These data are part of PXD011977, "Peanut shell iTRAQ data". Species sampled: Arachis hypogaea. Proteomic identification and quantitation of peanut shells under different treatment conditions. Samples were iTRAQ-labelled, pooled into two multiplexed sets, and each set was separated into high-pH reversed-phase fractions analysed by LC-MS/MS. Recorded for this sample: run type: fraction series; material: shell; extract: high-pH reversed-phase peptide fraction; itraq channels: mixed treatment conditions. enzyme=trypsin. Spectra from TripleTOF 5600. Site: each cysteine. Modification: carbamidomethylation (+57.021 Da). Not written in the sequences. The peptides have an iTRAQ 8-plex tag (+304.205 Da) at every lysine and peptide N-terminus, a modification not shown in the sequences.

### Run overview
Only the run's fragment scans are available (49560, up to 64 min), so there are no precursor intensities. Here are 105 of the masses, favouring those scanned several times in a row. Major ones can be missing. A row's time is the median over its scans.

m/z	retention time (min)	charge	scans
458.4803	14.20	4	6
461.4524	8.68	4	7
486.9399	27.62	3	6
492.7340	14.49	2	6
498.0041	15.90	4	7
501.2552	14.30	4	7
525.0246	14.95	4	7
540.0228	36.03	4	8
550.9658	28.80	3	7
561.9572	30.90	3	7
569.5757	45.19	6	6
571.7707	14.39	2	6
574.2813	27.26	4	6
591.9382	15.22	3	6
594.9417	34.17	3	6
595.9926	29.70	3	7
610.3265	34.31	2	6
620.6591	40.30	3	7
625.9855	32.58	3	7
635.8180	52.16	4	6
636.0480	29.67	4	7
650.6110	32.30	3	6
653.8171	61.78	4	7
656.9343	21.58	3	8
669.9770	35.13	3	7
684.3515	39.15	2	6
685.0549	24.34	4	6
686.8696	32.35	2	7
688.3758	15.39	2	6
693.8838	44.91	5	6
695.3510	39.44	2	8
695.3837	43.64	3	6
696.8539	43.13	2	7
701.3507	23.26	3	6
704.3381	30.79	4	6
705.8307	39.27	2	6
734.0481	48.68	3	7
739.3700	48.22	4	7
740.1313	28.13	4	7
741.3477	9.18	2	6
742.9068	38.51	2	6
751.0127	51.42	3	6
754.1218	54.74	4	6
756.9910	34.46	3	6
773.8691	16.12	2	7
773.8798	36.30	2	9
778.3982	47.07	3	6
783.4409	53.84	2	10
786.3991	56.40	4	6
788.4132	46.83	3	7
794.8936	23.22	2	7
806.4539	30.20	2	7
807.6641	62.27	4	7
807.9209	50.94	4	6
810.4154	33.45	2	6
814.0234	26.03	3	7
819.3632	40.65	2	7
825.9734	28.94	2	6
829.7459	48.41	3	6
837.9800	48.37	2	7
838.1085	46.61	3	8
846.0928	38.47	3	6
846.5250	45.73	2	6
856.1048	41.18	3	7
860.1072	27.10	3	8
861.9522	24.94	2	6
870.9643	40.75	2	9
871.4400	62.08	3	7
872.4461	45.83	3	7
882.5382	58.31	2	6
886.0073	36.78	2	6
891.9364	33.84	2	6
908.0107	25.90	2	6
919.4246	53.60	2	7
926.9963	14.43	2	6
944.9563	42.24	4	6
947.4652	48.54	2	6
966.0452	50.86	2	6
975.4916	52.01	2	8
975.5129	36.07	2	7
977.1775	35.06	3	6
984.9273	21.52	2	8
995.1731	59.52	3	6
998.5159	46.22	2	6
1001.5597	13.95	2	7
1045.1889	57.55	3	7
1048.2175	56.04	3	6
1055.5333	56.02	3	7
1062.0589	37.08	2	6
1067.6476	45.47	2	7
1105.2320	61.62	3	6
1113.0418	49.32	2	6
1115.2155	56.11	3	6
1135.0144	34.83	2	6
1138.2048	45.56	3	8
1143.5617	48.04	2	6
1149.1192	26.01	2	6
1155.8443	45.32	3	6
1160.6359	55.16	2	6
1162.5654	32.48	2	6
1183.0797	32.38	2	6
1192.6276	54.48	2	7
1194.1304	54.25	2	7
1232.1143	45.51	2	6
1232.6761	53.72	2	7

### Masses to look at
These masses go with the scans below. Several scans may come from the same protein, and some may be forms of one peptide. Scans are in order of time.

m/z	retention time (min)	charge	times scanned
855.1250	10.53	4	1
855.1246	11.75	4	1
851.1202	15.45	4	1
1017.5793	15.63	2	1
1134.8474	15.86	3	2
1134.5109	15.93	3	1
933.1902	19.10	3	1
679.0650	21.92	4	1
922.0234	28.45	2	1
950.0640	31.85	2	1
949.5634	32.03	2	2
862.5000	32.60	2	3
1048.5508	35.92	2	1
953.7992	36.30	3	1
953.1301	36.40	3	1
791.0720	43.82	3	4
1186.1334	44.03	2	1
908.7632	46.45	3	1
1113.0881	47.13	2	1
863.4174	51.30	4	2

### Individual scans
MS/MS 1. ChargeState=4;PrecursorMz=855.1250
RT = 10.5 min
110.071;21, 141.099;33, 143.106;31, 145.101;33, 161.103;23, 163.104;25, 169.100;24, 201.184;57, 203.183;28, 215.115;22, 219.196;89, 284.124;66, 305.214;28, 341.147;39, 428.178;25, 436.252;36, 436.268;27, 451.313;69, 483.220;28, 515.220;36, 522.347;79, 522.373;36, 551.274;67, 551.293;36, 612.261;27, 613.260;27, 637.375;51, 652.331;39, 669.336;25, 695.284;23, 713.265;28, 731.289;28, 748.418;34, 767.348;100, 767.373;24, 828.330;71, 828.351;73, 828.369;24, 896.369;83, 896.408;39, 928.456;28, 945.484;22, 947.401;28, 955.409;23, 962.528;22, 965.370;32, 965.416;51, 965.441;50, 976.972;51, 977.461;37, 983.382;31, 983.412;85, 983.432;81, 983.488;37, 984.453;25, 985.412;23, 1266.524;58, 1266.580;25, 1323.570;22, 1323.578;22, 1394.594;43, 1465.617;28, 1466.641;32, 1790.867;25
Annotated peaks:
ion	m/z
y1 +K	451.313
y2 +A	522.347
y3 +D	637.375
y14 2+	928.456
y15 2+ +P	976.972
b1 +M	436.252
b2 +D	551.274
b3 +T	652.331
b4 +D	767.348
b5 +E	896.408
b6 +S	983.432
b9 +PAD	1266.524
b10 +G	1323.570
b11 +A	1394.594
b12 +A	1465.617
y4-NH3	748.418
b6-H2O	965.416
int PAD	284.124
int PADG	341.147
int PADGAA	483.220
int PPTSND	612.261
cleaved tag	305.214
y15 2+ iso1	977.461
b12 iso1	1466.641
Rank 1: MDTDESPADGAAPPTSNDTDVNM[Oxidation]QDAK
Certainty: confident, 99%
Runners-up: none
From: Heat shock 70 kDa protein (Ahy_B09g094800, A0A444XCH2)

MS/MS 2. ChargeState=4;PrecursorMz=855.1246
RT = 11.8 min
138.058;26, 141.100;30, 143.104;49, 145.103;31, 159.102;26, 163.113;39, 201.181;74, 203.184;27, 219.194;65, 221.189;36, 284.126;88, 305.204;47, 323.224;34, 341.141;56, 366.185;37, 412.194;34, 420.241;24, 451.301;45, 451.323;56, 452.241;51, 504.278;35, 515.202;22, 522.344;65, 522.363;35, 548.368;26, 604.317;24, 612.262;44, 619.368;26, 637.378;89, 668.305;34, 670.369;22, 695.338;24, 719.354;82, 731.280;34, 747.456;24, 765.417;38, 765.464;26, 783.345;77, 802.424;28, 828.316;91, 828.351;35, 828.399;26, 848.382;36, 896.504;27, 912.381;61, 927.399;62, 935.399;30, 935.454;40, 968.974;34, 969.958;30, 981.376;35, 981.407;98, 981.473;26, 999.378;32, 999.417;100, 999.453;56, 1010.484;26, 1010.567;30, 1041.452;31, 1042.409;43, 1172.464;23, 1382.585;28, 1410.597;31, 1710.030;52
Annotated peaks:
ion	m/z
y1 +K	451.323
y2 +A	522.363
y3 +D	637.378
y4 +Q	765.464
y5 +M	896.504
y6 +N	1010.484
y15 2+	968.974
b1 +M[Oxidation]	452.241
b3 +DT	668.305
b4 +D	783.345
b5 +E	912.381
b6 +S	999.417
b11	1410.597
y3-H2O	619.368
y4-H2O	747.456
y8-NH3 2+	604.317
b4-CH4SO	719.354
b5-CH4SO	848.382
b6-H2O	981.407
a11	1382.585
int PAD	284.126
int PADG	341.141
int PTSND	515.202
int PPTSND	612.262
Rank 1: M[Oxidation]DTDESPADGAAPPTSNDTDVNMQDAK
Certainty: confident, 99%
Runners-up: none
From: Heat shock 70 kDa protein (Ahy_B09g094800, A0A444XCH2)

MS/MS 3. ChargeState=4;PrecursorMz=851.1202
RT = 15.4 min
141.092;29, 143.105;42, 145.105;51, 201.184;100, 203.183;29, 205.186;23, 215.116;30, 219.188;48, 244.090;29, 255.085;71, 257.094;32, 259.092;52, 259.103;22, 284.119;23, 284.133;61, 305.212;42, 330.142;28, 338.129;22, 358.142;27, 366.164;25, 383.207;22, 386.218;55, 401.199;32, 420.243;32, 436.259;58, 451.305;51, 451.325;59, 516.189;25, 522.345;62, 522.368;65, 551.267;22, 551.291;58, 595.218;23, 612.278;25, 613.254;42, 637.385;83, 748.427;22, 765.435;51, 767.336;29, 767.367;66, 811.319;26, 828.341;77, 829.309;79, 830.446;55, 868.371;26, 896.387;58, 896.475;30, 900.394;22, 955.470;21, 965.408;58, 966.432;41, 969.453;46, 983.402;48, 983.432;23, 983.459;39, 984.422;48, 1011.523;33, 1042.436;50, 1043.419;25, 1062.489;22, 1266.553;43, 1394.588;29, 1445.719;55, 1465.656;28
Compared with scan 2, this peptide measures about 16.02 Da lighter. The peaks in common include that scan's y1 and y3. Shifted by that mass: that scan's b11 to 1394.588.
Annotated peaks:
ion	m/z
y1 +K	451.325
y2 +A	522.345
y3 +D	637.385
y4 +Q	765.435
y5 +M	896.475
b1 +M	436.259
b2 +D	551.291
b4 +TD	767.367
b5 +E	896.387
b6 +S	983.432
b9 +PAD	1266.553
b11 +GA	1394.588
b12 +A	1465.656
y4-NH3	748.427
b6-H2O	965.408
b7-H2O	1062.489
int ADG	244.090
cleaved tag	305.212
Rank 1: MDTDESPADGAAPPTSNDTDVNMQDAK
Certainty: confident, 99%
Runners-up: none
From: Heat shock 70 kDa protein (Ahy_B09g094800, A0A444XCH2)

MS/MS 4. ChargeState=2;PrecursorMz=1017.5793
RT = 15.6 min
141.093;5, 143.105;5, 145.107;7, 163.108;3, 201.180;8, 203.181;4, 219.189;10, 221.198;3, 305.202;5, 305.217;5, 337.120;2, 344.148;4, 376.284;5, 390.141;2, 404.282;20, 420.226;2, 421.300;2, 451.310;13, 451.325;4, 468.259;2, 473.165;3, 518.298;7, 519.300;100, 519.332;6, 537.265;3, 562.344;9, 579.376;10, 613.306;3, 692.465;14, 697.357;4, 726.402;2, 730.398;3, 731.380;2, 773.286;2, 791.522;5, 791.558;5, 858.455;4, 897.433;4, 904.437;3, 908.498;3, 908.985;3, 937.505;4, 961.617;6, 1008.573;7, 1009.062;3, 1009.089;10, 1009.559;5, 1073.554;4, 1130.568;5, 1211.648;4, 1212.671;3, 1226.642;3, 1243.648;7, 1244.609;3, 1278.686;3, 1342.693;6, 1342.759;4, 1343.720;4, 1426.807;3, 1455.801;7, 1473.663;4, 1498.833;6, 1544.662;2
Annotated peaks:
ion	m/z
y1 +K	451.325
y2 +Q	579.376
y3 +I	692.465
y4 +V	791.522
y6 +GI	961.617
b1 +V	404.282
b2 +D	519.300
b4 +PN	730.398
b5 +Q	858.455
b7 +NT	1073.554
b8 +G	1130.568
b9 +I	1243.648
b10 +V	1342.759
b11 +I	1455.801
y2-NH3	562.344
y11-NH3	1498.833
b9-NH3	1226.642
a1	376.284
p-H2O 2+	1008.573
p-NH3 2+	1009.089
int QNT	344.148
p-H2O 2+ iso1	1009.062
p-H2O 2+ iso2	1009.559
Rank 1: VDPNQNTGIVIQK
Certainty: confident, 99%
Runners-up: none
From: Pectinesterase (Ahy_A02g009573, A0A445EHF2)

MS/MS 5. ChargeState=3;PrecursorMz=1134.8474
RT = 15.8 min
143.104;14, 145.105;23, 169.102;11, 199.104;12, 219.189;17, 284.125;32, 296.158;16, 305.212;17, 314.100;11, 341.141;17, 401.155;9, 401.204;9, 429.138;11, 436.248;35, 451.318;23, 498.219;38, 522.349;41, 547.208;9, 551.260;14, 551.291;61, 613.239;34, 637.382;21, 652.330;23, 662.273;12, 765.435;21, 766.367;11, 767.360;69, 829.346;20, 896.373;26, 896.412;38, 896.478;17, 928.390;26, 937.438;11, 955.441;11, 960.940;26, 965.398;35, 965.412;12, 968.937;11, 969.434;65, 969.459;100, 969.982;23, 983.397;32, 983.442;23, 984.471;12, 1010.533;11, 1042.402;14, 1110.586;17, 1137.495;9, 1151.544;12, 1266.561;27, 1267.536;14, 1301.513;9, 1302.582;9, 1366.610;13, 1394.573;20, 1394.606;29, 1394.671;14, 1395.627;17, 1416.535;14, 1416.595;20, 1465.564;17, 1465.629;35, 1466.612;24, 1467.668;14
Annotated peaks:
ion	m/z
y1 +K	451.318
y2 +A	522.349
y3 +D	637.382
y4 +Q	765.435
y5 +M	896.478
y6 +N	1010.533
y15 2+	969.459
b1 +M	436.248
b2 +D	551.291
b3 +T	652.330
b4 +D	767.360
b5 +E	896.412
b6 +S	983.442
b8 +PA	1151.544
b9 +D	1266.561
b11 +GA	1394.606
b12 +A	1465.629
y15-NH3 2+	960.940
b6-H2O	965.412
a6	955.441
a11	1366.610
int PAD	284.125
int PPT	296.158
int PADG	341.141
int PPTSN[Deamidated]	498.219
int PPTSN[Deamidated]D	613.239
cleaved tag	305.212
b11 iso1	1395.627
b12 iso1	1466.612
Rank 1: MDTDESPADGAAPPTSN[Deamidated]DTDVNMQDAK
Certainty: unlikely, 35%
Runners-up: MDTDESPADGAAPPTSNDTDVN[Deamidated]MQDAK - unlikely, 30%; MDTDESPADGAAPPTSNDTDVNMQDAK selected as M+1 - unlikely, 25%
The 1 Da shift has two readings: isotope or deamidation.
From: Heat shock 70 kDa protein (Ahy_B09g094800, A0A444XCH2)

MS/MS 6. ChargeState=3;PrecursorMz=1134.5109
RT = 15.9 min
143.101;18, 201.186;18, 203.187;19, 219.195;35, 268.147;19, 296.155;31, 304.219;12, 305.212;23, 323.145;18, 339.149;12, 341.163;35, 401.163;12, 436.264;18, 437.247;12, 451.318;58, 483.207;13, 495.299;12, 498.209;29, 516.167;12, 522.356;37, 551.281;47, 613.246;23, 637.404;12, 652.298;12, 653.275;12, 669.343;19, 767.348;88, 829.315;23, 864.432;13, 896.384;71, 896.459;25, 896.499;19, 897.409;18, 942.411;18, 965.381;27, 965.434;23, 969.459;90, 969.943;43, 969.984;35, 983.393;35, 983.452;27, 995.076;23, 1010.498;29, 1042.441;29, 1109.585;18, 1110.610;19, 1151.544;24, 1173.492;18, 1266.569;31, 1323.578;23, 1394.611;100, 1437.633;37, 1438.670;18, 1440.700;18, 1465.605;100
Same neutral mass as scan 3, at another charge and at about the same time. The peaks in common include that scan's b1, b2, b5, b6, b9, b11, y1 and y2.
Annotated peaks:
ion	m/z
y1 +K	451.318
y2 +A	522.356
y3 +D	637.404
y5 +MQ	896.499
y6 +N	1010.498
y7 +V	1109.585
y10 +DTD	1440.700
b1 +M	436.264
b2 +D	551.281
b4 +TD	767.348
b5 +E	896.384
b6 +S	983.452
b8 +PA	1151.544
b9 +D	1266.569
b10 +G	1323.578
b11 +A	1394.611
b12 +A	1465.605
b6-H2O	965.434
cleaved tag	305.212
Rank 1: MDTDESPADGAAPPTSNDTDVNMQDAK
Certainty: confident, 99%
Runners-up: none
From: Heat shock 70 kDa protein (Ahy_B09g094800, A0A444XCH2)

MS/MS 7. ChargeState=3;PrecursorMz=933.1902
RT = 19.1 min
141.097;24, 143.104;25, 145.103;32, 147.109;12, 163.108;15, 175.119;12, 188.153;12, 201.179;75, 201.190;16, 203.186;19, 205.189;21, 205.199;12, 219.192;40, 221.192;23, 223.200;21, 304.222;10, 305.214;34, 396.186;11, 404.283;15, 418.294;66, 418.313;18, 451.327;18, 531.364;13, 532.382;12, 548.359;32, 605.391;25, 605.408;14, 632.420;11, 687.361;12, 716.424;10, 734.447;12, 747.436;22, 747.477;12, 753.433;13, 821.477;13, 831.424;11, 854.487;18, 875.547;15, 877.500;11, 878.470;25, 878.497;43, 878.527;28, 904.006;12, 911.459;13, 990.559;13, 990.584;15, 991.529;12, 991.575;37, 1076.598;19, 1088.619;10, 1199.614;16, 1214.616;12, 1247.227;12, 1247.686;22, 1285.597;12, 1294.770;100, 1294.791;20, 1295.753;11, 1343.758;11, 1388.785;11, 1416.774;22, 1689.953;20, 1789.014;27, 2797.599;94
Annotated peaks:
ion	m/z
y1 +K	451.327
y2 +P	548.359
y3 +G	605.391
y4 +E	734.447
y5 +S	821.477
y6 +G	878.497
y7 +I	991.575
b1 +L	418.294
b2 +L	531.364
b3 +T	632.420
b4 +D	747.436
b6 +KD	1294.791
b8 2+ +PN	753.433
b10 2+ +TT	854.487
b11 2+ +V	904.006
y4-H2O	716.424
y11-H2O	1388.785
b10-H2O	1689.953
b11-H2O	1789.014
b15-NH3 2+	1088.619
p	2797.599
cleaved tag	305.214
Rank 1: LLTDKDPNTTVIGSEGPK
Certainty: confident, 99%
Runners-up: none
From: Allene oxide synthase (Ahy_A03g016596, A0A445E3T0)

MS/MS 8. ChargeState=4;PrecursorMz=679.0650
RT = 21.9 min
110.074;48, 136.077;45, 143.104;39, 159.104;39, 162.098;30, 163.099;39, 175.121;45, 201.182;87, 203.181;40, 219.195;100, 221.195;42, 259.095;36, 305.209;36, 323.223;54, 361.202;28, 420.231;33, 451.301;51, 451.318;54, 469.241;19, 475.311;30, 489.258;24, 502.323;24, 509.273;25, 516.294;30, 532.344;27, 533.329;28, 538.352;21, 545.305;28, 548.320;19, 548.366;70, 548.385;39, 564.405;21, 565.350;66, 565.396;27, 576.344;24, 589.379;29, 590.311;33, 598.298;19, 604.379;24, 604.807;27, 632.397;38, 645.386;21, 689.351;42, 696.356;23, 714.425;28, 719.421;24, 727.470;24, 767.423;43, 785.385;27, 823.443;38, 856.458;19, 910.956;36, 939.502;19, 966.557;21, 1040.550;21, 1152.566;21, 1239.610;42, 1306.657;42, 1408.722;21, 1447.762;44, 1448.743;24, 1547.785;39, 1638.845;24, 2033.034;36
Annotated peaks: none
Rank 1: no peptide assigned

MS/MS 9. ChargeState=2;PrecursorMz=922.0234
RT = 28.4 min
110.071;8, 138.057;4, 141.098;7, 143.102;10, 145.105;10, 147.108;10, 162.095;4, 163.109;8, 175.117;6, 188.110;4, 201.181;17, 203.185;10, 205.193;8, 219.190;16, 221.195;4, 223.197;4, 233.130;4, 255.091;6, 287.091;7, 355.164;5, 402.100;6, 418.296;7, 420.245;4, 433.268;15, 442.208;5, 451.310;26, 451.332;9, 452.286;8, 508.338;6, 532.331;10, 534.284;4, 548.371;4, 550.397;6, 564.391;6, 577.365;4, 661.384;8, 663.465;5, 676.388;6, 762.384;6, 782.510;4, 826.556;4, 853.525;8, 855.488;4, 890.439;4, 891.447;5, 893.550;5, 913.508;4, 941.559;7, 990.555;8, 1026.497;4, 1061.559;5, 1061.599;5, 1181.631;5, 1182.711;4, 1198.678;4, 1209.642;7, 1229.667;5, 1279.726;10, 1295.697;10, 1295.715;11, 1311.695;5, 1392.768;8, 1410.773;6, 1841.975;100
Annotated peaks:
ion	m/z
y1 +K	451.310
y2 +I	564.391
y4 +FA	782.510
y5 +A	853.525
y8 +ETV	1182.711
y9 +E	1311.695
y10 +V	1410.773
b1 +Q	433.268
b2 +V	532.331
b3 +E	661.384
b5 +ET	891.447
b6 +V	990.555
b7 +A	1061.559
b9 +FA	1279.726
b10 +I	1392.768
p-NH3 2+	913.508
Rank 1: QVEETVAFAIK
Certainty: confident, 99%
Runners-up: none
From: Chorismate synthase (Ahy_B06g080762, A0A444YJ24)

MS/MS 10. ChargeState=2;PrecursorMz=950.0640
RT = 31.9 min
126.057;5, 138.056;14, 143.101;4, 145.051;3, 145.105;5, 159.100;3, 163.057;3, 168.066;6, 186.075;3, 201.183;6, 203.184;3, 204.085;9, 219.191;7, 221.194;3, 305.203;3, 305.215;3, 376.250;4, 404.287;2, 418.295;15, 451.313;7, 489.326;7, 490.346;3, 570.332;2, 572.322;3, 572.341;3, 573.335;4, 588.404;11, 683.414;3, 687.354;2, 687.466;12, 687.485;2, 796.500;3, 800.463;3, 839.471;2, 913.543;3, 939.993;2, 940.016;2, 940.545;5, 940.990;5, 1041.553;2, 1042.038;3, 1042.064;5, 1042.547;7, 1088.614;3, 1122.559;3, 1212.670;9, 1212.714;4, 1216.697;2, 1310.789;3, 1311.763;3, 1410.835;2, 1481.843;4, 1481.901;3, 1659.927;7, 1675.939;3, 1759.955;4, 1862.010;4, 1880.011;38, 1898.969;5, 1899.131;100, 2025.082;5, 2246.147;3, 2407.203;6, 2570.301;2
Annotated peaks:
ion	m/z
y1 +K	451.313
y4 +TFT	800.463
y5 +L	913.543
y8 +PN[Deamidated]S	1212.670
y9 +V	1311.763
y10 +V	1410.835
y11 +A	1481.843
b1 +I	418.295
b2 +A	489.326
b3 +V	588.404
b4 +V	687.466
p	1899.131
cleaved tag	305.215
Rank 1: IAVVPN[Deamidated]SLTFTK
Certainty: probable, 90%
Runners-up: none
From: Subtilisin-like protease (Ahy_B04g073487, A0A444ZQI7)

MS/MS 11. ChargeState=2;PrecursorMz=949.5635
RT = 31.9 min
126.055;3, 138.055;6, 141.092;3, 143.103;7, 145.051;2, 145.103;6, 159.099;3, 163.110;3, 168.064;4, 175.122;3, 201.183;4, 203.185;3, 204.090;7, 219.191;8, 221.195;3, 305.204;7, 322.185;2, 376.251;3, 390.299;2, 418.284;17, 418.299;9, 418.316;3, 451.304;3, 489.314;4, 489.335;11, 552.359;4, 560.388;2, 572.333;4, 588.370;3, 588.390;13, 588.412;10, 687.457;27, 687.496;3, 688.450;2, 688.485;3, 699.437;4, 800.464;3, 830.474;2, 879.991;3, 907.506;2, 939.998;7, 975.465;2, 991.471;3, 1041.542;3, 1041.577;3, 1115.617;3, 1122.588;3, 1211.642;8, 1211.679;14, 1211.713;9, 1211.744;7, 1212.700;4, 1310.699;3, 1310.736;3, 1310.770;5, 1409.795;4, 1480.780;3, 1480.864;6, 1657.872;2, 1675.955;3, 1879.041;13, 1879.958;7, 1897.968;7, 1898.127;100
Against scan 10, this peptide measures about 1.00 Da lighter. Shared peaks include that scan's b1, b2, b3, b4, y1 and y4. Moved by the same mass: scan 10's y8 to 1211.679, y9 to 1310.770, y11 to 1480.864.
Annotated peaks:
ion	m/z
y1 +K	451.304
y2 +T	552.359
y3 +F	699.437
y4 +T	800.464
y8	1211.679
y9 +V	1310.770
y10 +V	1409.795
y11 +A	1480.864
b1 +I	418.299
b2 +A	489.335
b3 +V	588.412
b4 +V	687.457
a1	390.299
a3	560.388
p	1898.127
b4 iso1	688.450
y8 iso1	1212.700
Rank 1: IAVVPNSLTFTK
Certainty: confident, 99%
Runners-up: none
From: Subtilisin-like protease (Ahy_B04g073487, A0A444ZQI7)

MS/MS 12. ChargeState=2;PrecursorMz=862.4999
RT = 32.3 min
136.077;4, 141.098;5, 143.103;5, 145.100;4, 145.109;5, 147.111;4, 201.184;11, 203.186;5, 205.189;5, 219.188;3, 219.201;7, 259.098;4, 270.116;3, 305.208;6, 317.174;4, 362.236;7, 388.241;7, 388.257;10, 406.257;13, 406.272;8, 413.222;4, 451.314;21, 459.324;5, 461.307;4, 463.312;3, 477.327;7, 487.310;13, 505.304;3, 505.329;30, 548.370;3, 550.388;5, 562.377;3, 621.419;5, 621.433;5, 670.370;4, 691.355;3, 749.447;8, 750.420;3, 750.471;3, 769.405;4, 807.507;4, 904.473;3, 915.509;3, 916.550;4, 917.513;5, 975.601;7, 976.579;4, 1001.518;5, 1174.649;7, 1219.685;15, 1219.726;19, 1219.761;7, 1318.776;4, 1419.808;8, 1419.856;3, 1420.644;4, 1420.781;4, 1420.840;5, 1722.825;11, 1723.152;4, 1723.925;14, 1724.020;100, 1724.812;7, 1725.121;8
Annotated peaks:
ion	m/z
y1 +K	451.314
y2 +V	550.388
y3 +A	621.419
y4 +W	807.507
y6 +PA	975.601
y8 +PF	1219.726
y9 +V	1318.776
b1 +T	406.257
b2 +V	505.329
b4 +PF	749.447
b6 +PA	917.513
b8 +WA	1174.649
b2-H2O	487.310
a2	477.327
p	1724.020
int PFPA	413.222
cleaved tag	305.208
Rank 1: TVPFPAWAVK
Certainty: confident, 99%
Runners-up: none
From: Allene oxide synthase (Ahy_A03g016596, A0A445E3T0)

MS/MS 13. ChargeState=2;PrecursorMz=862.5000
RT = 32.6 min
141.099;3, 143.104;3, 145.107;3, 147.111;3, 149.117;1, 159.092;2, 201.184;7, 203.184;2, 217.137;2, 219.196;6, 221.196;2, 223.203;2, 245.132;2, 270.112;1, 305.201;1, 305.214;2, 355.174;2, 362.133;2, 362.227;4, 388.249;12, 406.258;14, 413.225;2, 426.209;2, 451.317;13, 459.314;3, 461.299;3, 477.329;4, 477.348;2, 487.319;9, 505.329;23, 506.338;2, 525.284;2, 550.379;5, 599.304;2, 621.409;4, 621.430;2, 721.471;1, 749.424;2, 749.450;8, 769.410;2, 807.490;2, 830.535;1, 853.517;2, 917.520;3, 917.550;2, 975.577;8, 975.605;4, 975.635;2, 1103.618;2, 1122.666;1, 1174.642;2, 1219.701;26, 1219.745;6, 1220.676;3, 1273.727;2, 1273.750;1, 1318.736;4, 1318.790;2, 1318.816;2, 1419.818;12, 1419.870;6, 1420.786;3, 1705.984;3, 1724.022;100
Same precursor as scan 12 and at about the same time. Shared peaks include that scan's b8, y1, y2, y3, y4, y6, y8 and y9.
Annotated peaks:
ion	m/z
y1 +K	451.317
y2 +V	550.379
y3 +A	621.430
y4 +W	807.490
y6 +PA	975.605
y7 +F	1122.666
y8 +P	1219.701
y9 +V	1318.790
b1 +T	406.258
b2 +V	505.329
b4 +PF	749.450
b6 +PA	917.550
b7 +W	1103.618
b8 +A	1174.642
b9 +V	1273.727
b2-H2O	487.319
a2	477.329
p-H2O 2+	853.517
p	1724.022
int PAW	355.174
int PFPA	413.225
int PAWA	426.209
int PAWAV	525.284
int PFPAW	599.304
immonium W	159.092
cleaved tag	305.214
b2 iso1	506.338
Rank 1: TVPFPAWAVK
Certainty: confident, 99%
Runners-up: none
From: Allene oxide synthase (Ahy_A03g016596, A0A445E3T0)

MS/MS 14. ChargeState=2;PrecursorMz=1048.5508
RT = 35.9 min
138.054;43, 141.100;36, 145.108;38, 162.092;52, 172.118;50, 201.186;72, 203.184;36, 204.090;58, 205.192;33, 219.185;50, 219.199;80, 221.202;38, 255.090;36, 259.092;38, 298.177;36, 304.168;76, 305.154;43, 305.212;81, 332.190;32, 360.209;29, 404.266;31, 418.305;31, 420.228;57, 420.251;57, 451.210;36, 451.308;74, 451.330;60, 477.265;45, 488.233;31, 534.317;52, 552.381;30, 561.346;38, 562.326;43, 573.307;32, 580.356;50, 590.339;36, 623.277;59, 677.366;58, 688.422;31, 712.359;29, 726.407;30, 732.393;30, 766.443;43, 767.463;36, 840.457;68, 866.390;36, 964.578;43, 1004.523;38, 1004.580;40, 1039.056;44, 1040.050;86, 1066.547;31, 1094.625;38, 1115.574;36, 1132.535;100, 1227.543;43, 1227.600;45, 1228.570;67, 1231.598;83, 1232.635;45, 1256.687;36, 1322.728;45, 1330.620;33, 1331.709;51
Annotated peaks:
ion	m/z
y1 +K	451.308
y2 +E	580.356
y3 +W	766.443
y5 +VV	964.578
y7 +YE	1256.687
b1 +D	420.251
b2 +G	477.265
b3 +L	590.339
b4 +S	677.366
b5 +Y	840.457
b7 +YE	1132.535
b8 +V	1231.598
p-NH3 2+	1040.050
cleaved tag	305.212
Rank 1: DGLSYYEVVWEK
Certainty: confident, 99%
Runners-up: none
From: DUF7705 domain-containing protein (Ahy_B06g080789, A0A444YJ11)

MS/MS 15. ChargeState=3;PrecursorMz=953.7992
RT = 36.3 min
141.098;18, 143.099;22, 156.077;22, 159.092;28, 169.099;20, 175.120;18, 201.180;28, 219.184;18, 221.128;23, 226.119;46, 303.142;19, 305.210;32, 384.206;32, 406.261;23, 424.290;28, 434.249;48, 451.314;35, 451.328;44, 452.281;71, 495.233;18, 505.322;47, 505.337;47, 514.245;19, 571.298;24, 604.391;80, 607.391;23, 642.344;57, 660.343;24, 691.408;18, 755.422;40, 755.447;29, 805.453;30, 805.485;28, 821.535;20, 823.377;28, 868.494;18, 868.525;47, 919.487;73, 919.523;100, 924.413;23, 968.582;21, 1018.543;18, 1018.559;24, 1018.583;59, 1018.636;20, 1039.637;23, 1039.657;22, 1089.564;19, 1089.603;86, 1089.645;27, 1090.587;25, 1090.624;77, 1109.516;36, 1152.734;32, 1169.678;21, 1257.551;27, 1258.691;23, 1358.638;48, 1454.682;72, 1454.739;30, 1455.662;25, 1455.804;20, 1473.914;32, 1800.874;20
Annotated peaks:
ion	m/z
y1 +H	156.077
y2 +F	303.142
y7	823.377
y8 +T	924.413
y10 +GQ	1109.516
b1 +T	406.261
b2 +V	505.322
b3 +V	604.391
b4 +S	691.408
b5 +N	805.485
b6 +N	919.523
b7 +V	1018.583
b8 +A	1089.603
b9-NH3	1169.678
int PAG	226.119
immonium W	159.092
cleaved tag	305.210
b8 iso1	1090.624
Rank 1: TVVSNNVAPAGWTFGQTYTGAQFH selected as M+2
Certainty: probable, 85%
Runners-up: TVVSNNVAPAGWTFGQ[Deamidated]TYTGAQFH selected as M+1 - unlikely, 10%
The 1 Da shift has two readings: isotope or deamidation.
From: Expansin (Ahy_A03g010875, A0A445DNT7)

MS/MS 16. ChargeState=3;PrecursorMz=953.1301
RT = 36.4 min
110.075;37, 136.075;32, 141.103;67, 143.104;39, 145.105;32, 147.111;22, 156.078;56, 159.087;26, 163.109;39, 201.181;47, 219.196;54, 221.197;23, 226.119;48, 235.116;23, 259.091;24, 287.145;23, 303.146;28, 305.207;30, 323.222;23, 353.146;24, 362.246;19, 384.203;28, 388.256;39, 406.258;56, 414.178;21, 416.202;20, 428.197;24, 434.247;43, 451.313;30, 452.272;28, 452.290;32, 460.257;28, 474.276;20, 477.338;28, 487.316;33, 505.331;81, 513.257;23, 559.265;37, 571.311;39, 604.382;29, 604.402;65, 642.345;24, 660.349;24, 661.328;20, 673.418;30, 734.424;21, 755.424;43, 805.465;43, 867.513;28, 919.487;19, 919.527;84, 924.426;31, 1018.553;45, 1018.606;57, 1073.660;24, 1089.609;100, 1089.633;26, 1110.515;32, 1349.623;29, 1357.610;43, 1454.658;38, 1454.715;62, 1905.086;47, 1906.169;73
Annotated peaks:
ion	m/z
y1 +H	156.078
y2 +F	303.146
y5 +GAQ	559.265
y8 +TYT	924.426
y12	1357.610
b1 +T	406.258
b2 +V	505.331
b3 +V	604.402
b5 +SN	805.465
b6 +N	919.527
b7 +V	1018.606
b8 +A	1089.609
y3-NH3	414.178
b2-H2O	487.316
b4-H2O	673.418
a2	477.338
int PAG	226.119
int AGWT	416.202
immonium Y	136.075
Rank 1: TVVSNNVAPAGWTFGQTYTGAQFH
Certainty: confident, 99%
Runners-up: none
From: Expansin (Ahy_A03g010875, A0A445DNT7)

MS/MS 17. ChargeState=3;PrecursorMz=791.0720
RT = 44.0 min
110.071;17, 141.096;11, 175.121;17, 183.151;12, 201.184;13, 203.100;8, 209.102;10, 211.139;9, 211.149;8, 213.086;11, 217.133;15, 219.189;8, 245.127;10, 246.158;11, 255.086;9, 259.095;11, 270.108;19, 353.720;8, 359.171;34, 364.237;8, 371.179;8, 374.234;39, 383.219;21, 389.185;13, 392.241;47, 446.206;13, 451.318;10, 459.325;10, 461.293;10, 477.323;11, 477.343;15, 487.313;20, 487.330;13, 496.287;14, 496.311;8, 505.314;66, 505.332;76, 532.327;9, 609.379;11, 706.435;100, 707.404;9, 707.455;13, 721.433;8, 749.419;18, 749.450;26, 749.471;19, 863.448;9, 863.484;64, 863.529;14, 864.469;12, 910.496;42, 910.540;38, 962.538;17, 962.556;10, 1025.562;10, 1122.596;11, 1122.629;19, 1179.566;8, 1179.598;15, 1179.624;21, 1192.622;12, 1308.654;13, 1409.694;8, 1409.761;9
Annotated peaks:
ion	m/z
y1 +R	175.121
y2 +A	246.158
y3 +H	383.219
y4 +I	496.311
y5 +L	609.379
y6 +P	706.435
y6 2+	353.720
y8 +GF	910.540
y9 +D	1025.562
y10 +P	1122.596
y11 +G	1179.624
y12 +E	1308.654
y13 +T	1409.694
b1 +S	392.241
b2 +L	505.332
b4 +PF	749.450
b5 +N	863.484
b6 +V	962.556
b8 +TE	1192.622
b2-H2O	487.313
a1	364.237
a2	477.343
int LP-CO	183.151
int HA	209.102
int LP	211.139
int PD	213.086
int PF-CO	217.133
int PF	245.127
int GPD	270.108
int PFN	359.171
int PLIH	461.293
int PLIHA	532.327
immonium H	110.071
Rank 1: SLPFNVTEGPDGFPLIHAR
Certainty: confident, 99%
Runners-up: none
From: Heat shock 70 kDa protein (Ahy_B09g094800, A0A444XCH2)

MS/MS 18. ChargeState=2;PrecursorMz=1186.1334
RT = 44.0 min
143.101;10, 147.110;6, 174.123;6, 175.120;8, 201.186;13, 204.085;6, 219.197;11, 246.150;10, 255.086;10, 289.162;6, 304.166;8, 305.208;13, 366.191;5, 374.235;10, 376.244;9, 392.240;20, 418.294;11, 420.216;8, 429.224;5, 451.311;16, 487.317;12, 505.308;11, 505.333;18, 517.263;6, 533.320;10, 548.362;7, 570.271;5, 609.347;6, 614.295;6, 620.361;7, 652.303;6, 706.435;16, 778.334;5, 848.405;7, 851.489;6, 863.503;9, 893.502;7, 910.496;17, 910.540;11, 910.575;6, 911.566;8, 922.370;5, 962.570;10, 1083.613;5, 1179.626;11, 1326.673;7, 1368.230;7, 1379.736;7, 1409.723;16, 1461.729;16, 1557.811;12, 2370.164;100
Same neutral mass as scan 17, at another charge and at about the same time. Shared peaks include scan 17's b2, b5, b6, y1, y6, y8, y11 and y13.
Annotated peaks:
ion	m/z
y1 +R	175.120
y2 +A	246.150
y6	706.435
y8 +GF	910.540
y11 +GPD	1179.626
y13 +TE	1409.723
b1 +S	392.240
b2 +L	505.333
b5 +PFN	863.503
b6 +V	962.570
b11	1461.729
y3-NH3	366.191
y8-NH3	893.502
b2-H2O	487.317
cleaved tag	305.208
Rank 1: SLPFNVTEGPDGFPLIHAR
Certainty: confident, 99%
Runners-up: none
From: Heat shock 70 kDa protein (Ahy_B09g094800, A0A444XCH2)

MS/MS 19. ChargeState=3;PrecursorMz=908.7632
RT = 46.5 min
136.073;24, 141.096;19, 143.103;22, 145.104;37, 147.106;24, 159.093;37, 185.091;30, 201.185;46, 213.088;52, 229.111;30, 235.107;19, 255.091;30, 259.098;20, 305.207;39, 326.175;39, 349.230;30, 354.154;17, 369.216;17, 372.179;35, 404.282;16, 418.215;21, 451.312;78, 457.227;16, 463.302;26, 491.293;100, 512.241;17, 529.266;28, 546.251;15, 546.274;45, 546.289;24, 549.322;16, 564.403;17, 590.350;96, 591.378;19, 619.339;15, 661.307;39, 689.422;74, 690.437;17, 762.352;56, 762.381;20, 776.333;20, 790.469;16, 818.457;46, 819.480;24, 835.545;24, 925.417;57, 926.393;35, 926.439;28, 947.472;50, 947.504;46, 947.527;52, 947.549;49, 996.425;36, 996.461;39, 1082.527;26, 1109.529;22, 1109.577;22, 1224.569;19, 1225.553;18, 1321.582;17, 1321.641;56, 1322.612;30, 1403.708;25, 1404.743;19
Annotated peaks:
ion	m/z
y3 +WGR	418.215
y4 +Q	546.274
y5 +D	661.307
y6 +T	762.352
y7 +Y	925.417
y8 +A	996.461
y9 +L	1109.529
y10 +D	1224.569
y11 +P	1321.641
b1 +W	491.293
b2 +V	590.350
b3 +V	689.422
b4 +E	818.457
b5 +E	947.504
b9	1403.708
y4-NH3	529.266
a1	463.302
a4	790.469
int DP-CO	185.091
int DP	213.088
int AY	235.107
int PDL	326.175
int EEI	372.179
int VVEE	457.227
immonium Y	136.073
immonium W	159.093
cleaved tag	305.207
b3 iso1	690.437
y10 iso1	1225.553
Rank 1: WVVEEINNDPDLAYTDQWGR
Certainty: confident, 99%
Runners-up: none
From: Beta-amylase (Ahy_B05g075689, A0A444Z1U4)

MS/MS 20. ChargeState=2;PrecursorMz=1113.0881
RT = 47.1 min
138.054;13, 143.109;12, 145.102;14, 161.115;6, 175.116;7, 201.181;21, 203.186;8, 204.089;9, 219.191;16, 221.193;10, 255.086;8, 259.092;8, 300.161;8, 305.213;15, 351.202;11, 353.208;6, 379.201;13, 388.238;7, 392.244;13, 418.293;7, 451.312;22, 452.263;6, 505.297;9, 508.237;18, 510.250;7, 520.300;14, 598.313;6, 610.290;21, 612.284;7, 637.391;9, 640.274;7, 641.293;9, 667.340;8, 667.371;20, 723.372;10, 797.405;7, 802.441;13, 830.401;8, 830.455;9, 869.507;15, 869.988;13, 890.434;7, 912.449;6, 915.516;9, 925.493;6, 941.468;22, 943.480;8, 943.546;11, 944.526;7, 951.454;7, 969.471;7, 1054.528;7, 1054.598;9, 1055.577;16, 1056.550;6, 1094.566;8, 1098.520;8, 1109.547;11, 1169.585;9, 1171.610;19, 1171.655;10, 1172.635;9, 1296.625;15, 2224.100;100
Annotated peaks:
ion	m/z
y1 +K	451.312
y2 +W	637.391
y3 +C	797.405
y5 +GS	941.468
y6 +I	1054.598
y7 +D	1169.585
b1 +S	392.244
b2 +Q	520.300
b3 +F	667.371
b4 +Y	830.455
b5 +L	943.546
b7 +LD	1171.610
b5-H2O	925.493
a4	802.441
a5	915.516
cleaved tag	305.213
Rank 1: SQFYLLDIGSCWK
Certainty: probable, 90%
Runners-up: SQFYLIDIGSCWK - unlikely, 5%
Mass alone cannot separate the I and L versions.
From: DUF7705 domain-containing protein (Ahy_B06g080789, A0A444YJ11)

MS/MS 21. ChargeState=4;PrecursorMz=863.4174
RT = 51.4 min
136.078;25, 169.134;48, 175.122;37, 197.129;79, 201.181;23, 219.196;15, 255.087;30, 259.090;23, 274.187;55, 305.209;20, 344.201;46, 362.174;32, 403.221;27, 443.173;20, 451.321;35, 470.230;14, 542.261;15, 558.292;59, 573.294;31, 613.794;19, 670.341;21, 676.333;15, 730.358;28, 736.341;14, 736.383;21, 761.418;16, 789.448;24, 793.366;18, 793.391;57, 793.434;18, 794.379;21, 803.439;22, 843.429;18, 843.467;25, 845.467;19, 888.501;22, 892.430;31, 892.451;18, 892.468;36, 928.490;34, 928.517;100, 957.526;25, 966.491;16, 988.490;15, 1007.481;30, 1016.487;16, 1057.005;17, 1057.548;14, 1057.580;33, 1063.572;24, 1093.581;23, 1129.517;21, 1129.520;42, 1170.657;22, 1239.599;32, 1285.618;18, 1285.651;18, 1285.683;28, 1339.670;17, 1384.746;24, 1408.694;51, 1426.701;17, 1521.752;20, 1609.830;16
Annotated peaks:
ion	m/z
y1 +R	175.122
y2 +V	274.187
y5 +PSD	573.294
y6 +Y	736.383
y7 +G	793.391
y8 +V	892.451
y11 +FSI	1239.599
b8	1129.520
b9 2+ +P	613.794
b10 +L	1339.670
b10 2+	670.341
b11 +S	1426.701
b17 2+	1007.481
b18 2+ +V	1057.005
y9-NH3	988.490
b11-H2O	1408.694
b12-H2O	1521.752
b12-H2O 2+	761.418
immonium Y	136.078
cleaved tag	305.209
Rank 1: MGAHQADNPLSLASNSDVVFSIVGYPSDVR
Certainty: probable, 90%
Runners-up: none
From: 3-hydroxyisobutyrate dehydrogenase-like 1, mitochondrial (Ahy_A03g014502, A0A445DY80)

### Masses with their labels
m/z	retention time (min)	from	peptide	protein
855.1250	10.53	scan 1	MDTDESPADGAAPPTSNDTDVNM[Oxidation]QDAK	Heat shock 70 kDa protein (A0A444XCH2)
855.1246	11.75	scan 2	M[Oxidation]DTDESPADGAAPPTSNDTDVNMQDAK	Heat shock 70 kDa protein (A0A444XCH2)
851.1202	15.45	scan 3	MDTDESPADGAAPPTSNDTDVNMQDAK	Heat shock 70 kDa protein (A0A444XCH2)
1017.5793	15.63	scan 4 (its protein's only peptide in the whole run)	VDPNQNTGIVIQK	Pectinesterase (A0A445EHF2) (rests on one peptide)
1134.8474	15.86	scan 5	MDTDESPADGAAPPTSN[Deamidated]DTDVNMQDAK (uncertain)	Heat shock 70 kDa protein (A0A444XCH2)
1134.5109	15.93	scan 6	MDTDESPADGAAPPTSNDTDVNMQDAK	Heat shock 70 kDa protein (A0A444XCH2)
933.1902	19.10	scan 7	LLTDKDPNTTVIGSEGPK	Allene oxide synthase (A0A445E3T0)
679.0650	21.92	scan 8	not assigned	-
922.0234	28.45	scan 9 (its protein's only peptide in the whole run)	QVEETVAFAIK	Chorismate synthase (A0A444YJ24) (rests on one peptide)
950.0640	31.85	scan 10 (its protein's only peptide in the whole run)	IAVVPN[Deamidated]SLTFTK	Subtilisin-like protease (A0A444ZQI7) (rests on one peptide)
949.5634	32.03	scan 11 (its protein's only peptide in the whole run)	IAVVPNSLTFTK	Subtilisin-like protease (A0A444ZQI7) (rests on one peptide)
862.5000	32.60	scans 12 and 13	TVPFPAWAVK	Allene oxide synthase (A0A445E3T0)
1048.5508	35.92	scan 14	DGLSYYEVVWEK	DUF7705 domain-containing protein (A0A444YJ11)
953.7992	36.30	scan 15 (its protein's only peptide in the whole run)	TVVSNNVAPAGWTFGQTYTGAQFH selected as M+2	Expansin (A0A445DNT7) (rests on one peptide)
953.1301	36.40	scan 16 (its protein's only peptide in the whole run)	TVVSNNVAPAGWTFGQTYTGAQFH	Expansin (A0A445DNT7) (rests on one peptide)
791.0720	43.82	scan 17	SLPFNVTEGPDGFPLIHAR	Heat shock 70 kDa protein (A0A444XCH2)
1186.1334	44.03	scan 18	SLPFNVTEGPDGFPLIHAR	Heat shock 70 kDa protein (A0A444XCH2)
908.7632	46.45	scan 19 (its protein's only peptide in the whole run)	WVVEEINNDPDLAYTDQWGR	Beta-amylase (A0A444Z1U4) (rests on one peptide)
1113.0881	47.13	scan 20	SQFYLLDIGSCWK	DUF7705 domain-containing protein (A0A444YJ11)
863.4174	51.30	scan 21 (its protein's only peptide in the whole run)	MGAHQADNPLSLASNSDVVFSIVGYPSDVR	3-hydroxyisobutyrate dehydrogenase-like 1, mitochondrial (A0A445DY80) (rests on one peptide)

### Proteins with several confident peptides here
- Scans 1, 2, 3, 5, 6, 17 and 18: 2 peptides of Heat shock 70 kDa protein (Ahy_B09g094800, A0A444XCH2). These scans cover residues 86-104 and 521-547 of its 843 residues.
- Scans 7, 12 and 13: 2 peptides of Allene oxide synthase (Ahy_A03g016596, A0A445E3T0). These scans cover residues 186-203 and 235-244 of its 483 residues.
- Scans 14 and 20: 2 peptides of DUF7705 domain-containing protein (Ahy_B06g080789, A0A444YJ11). These scans cover residues 237-248 and 320-332 of its 514 residues.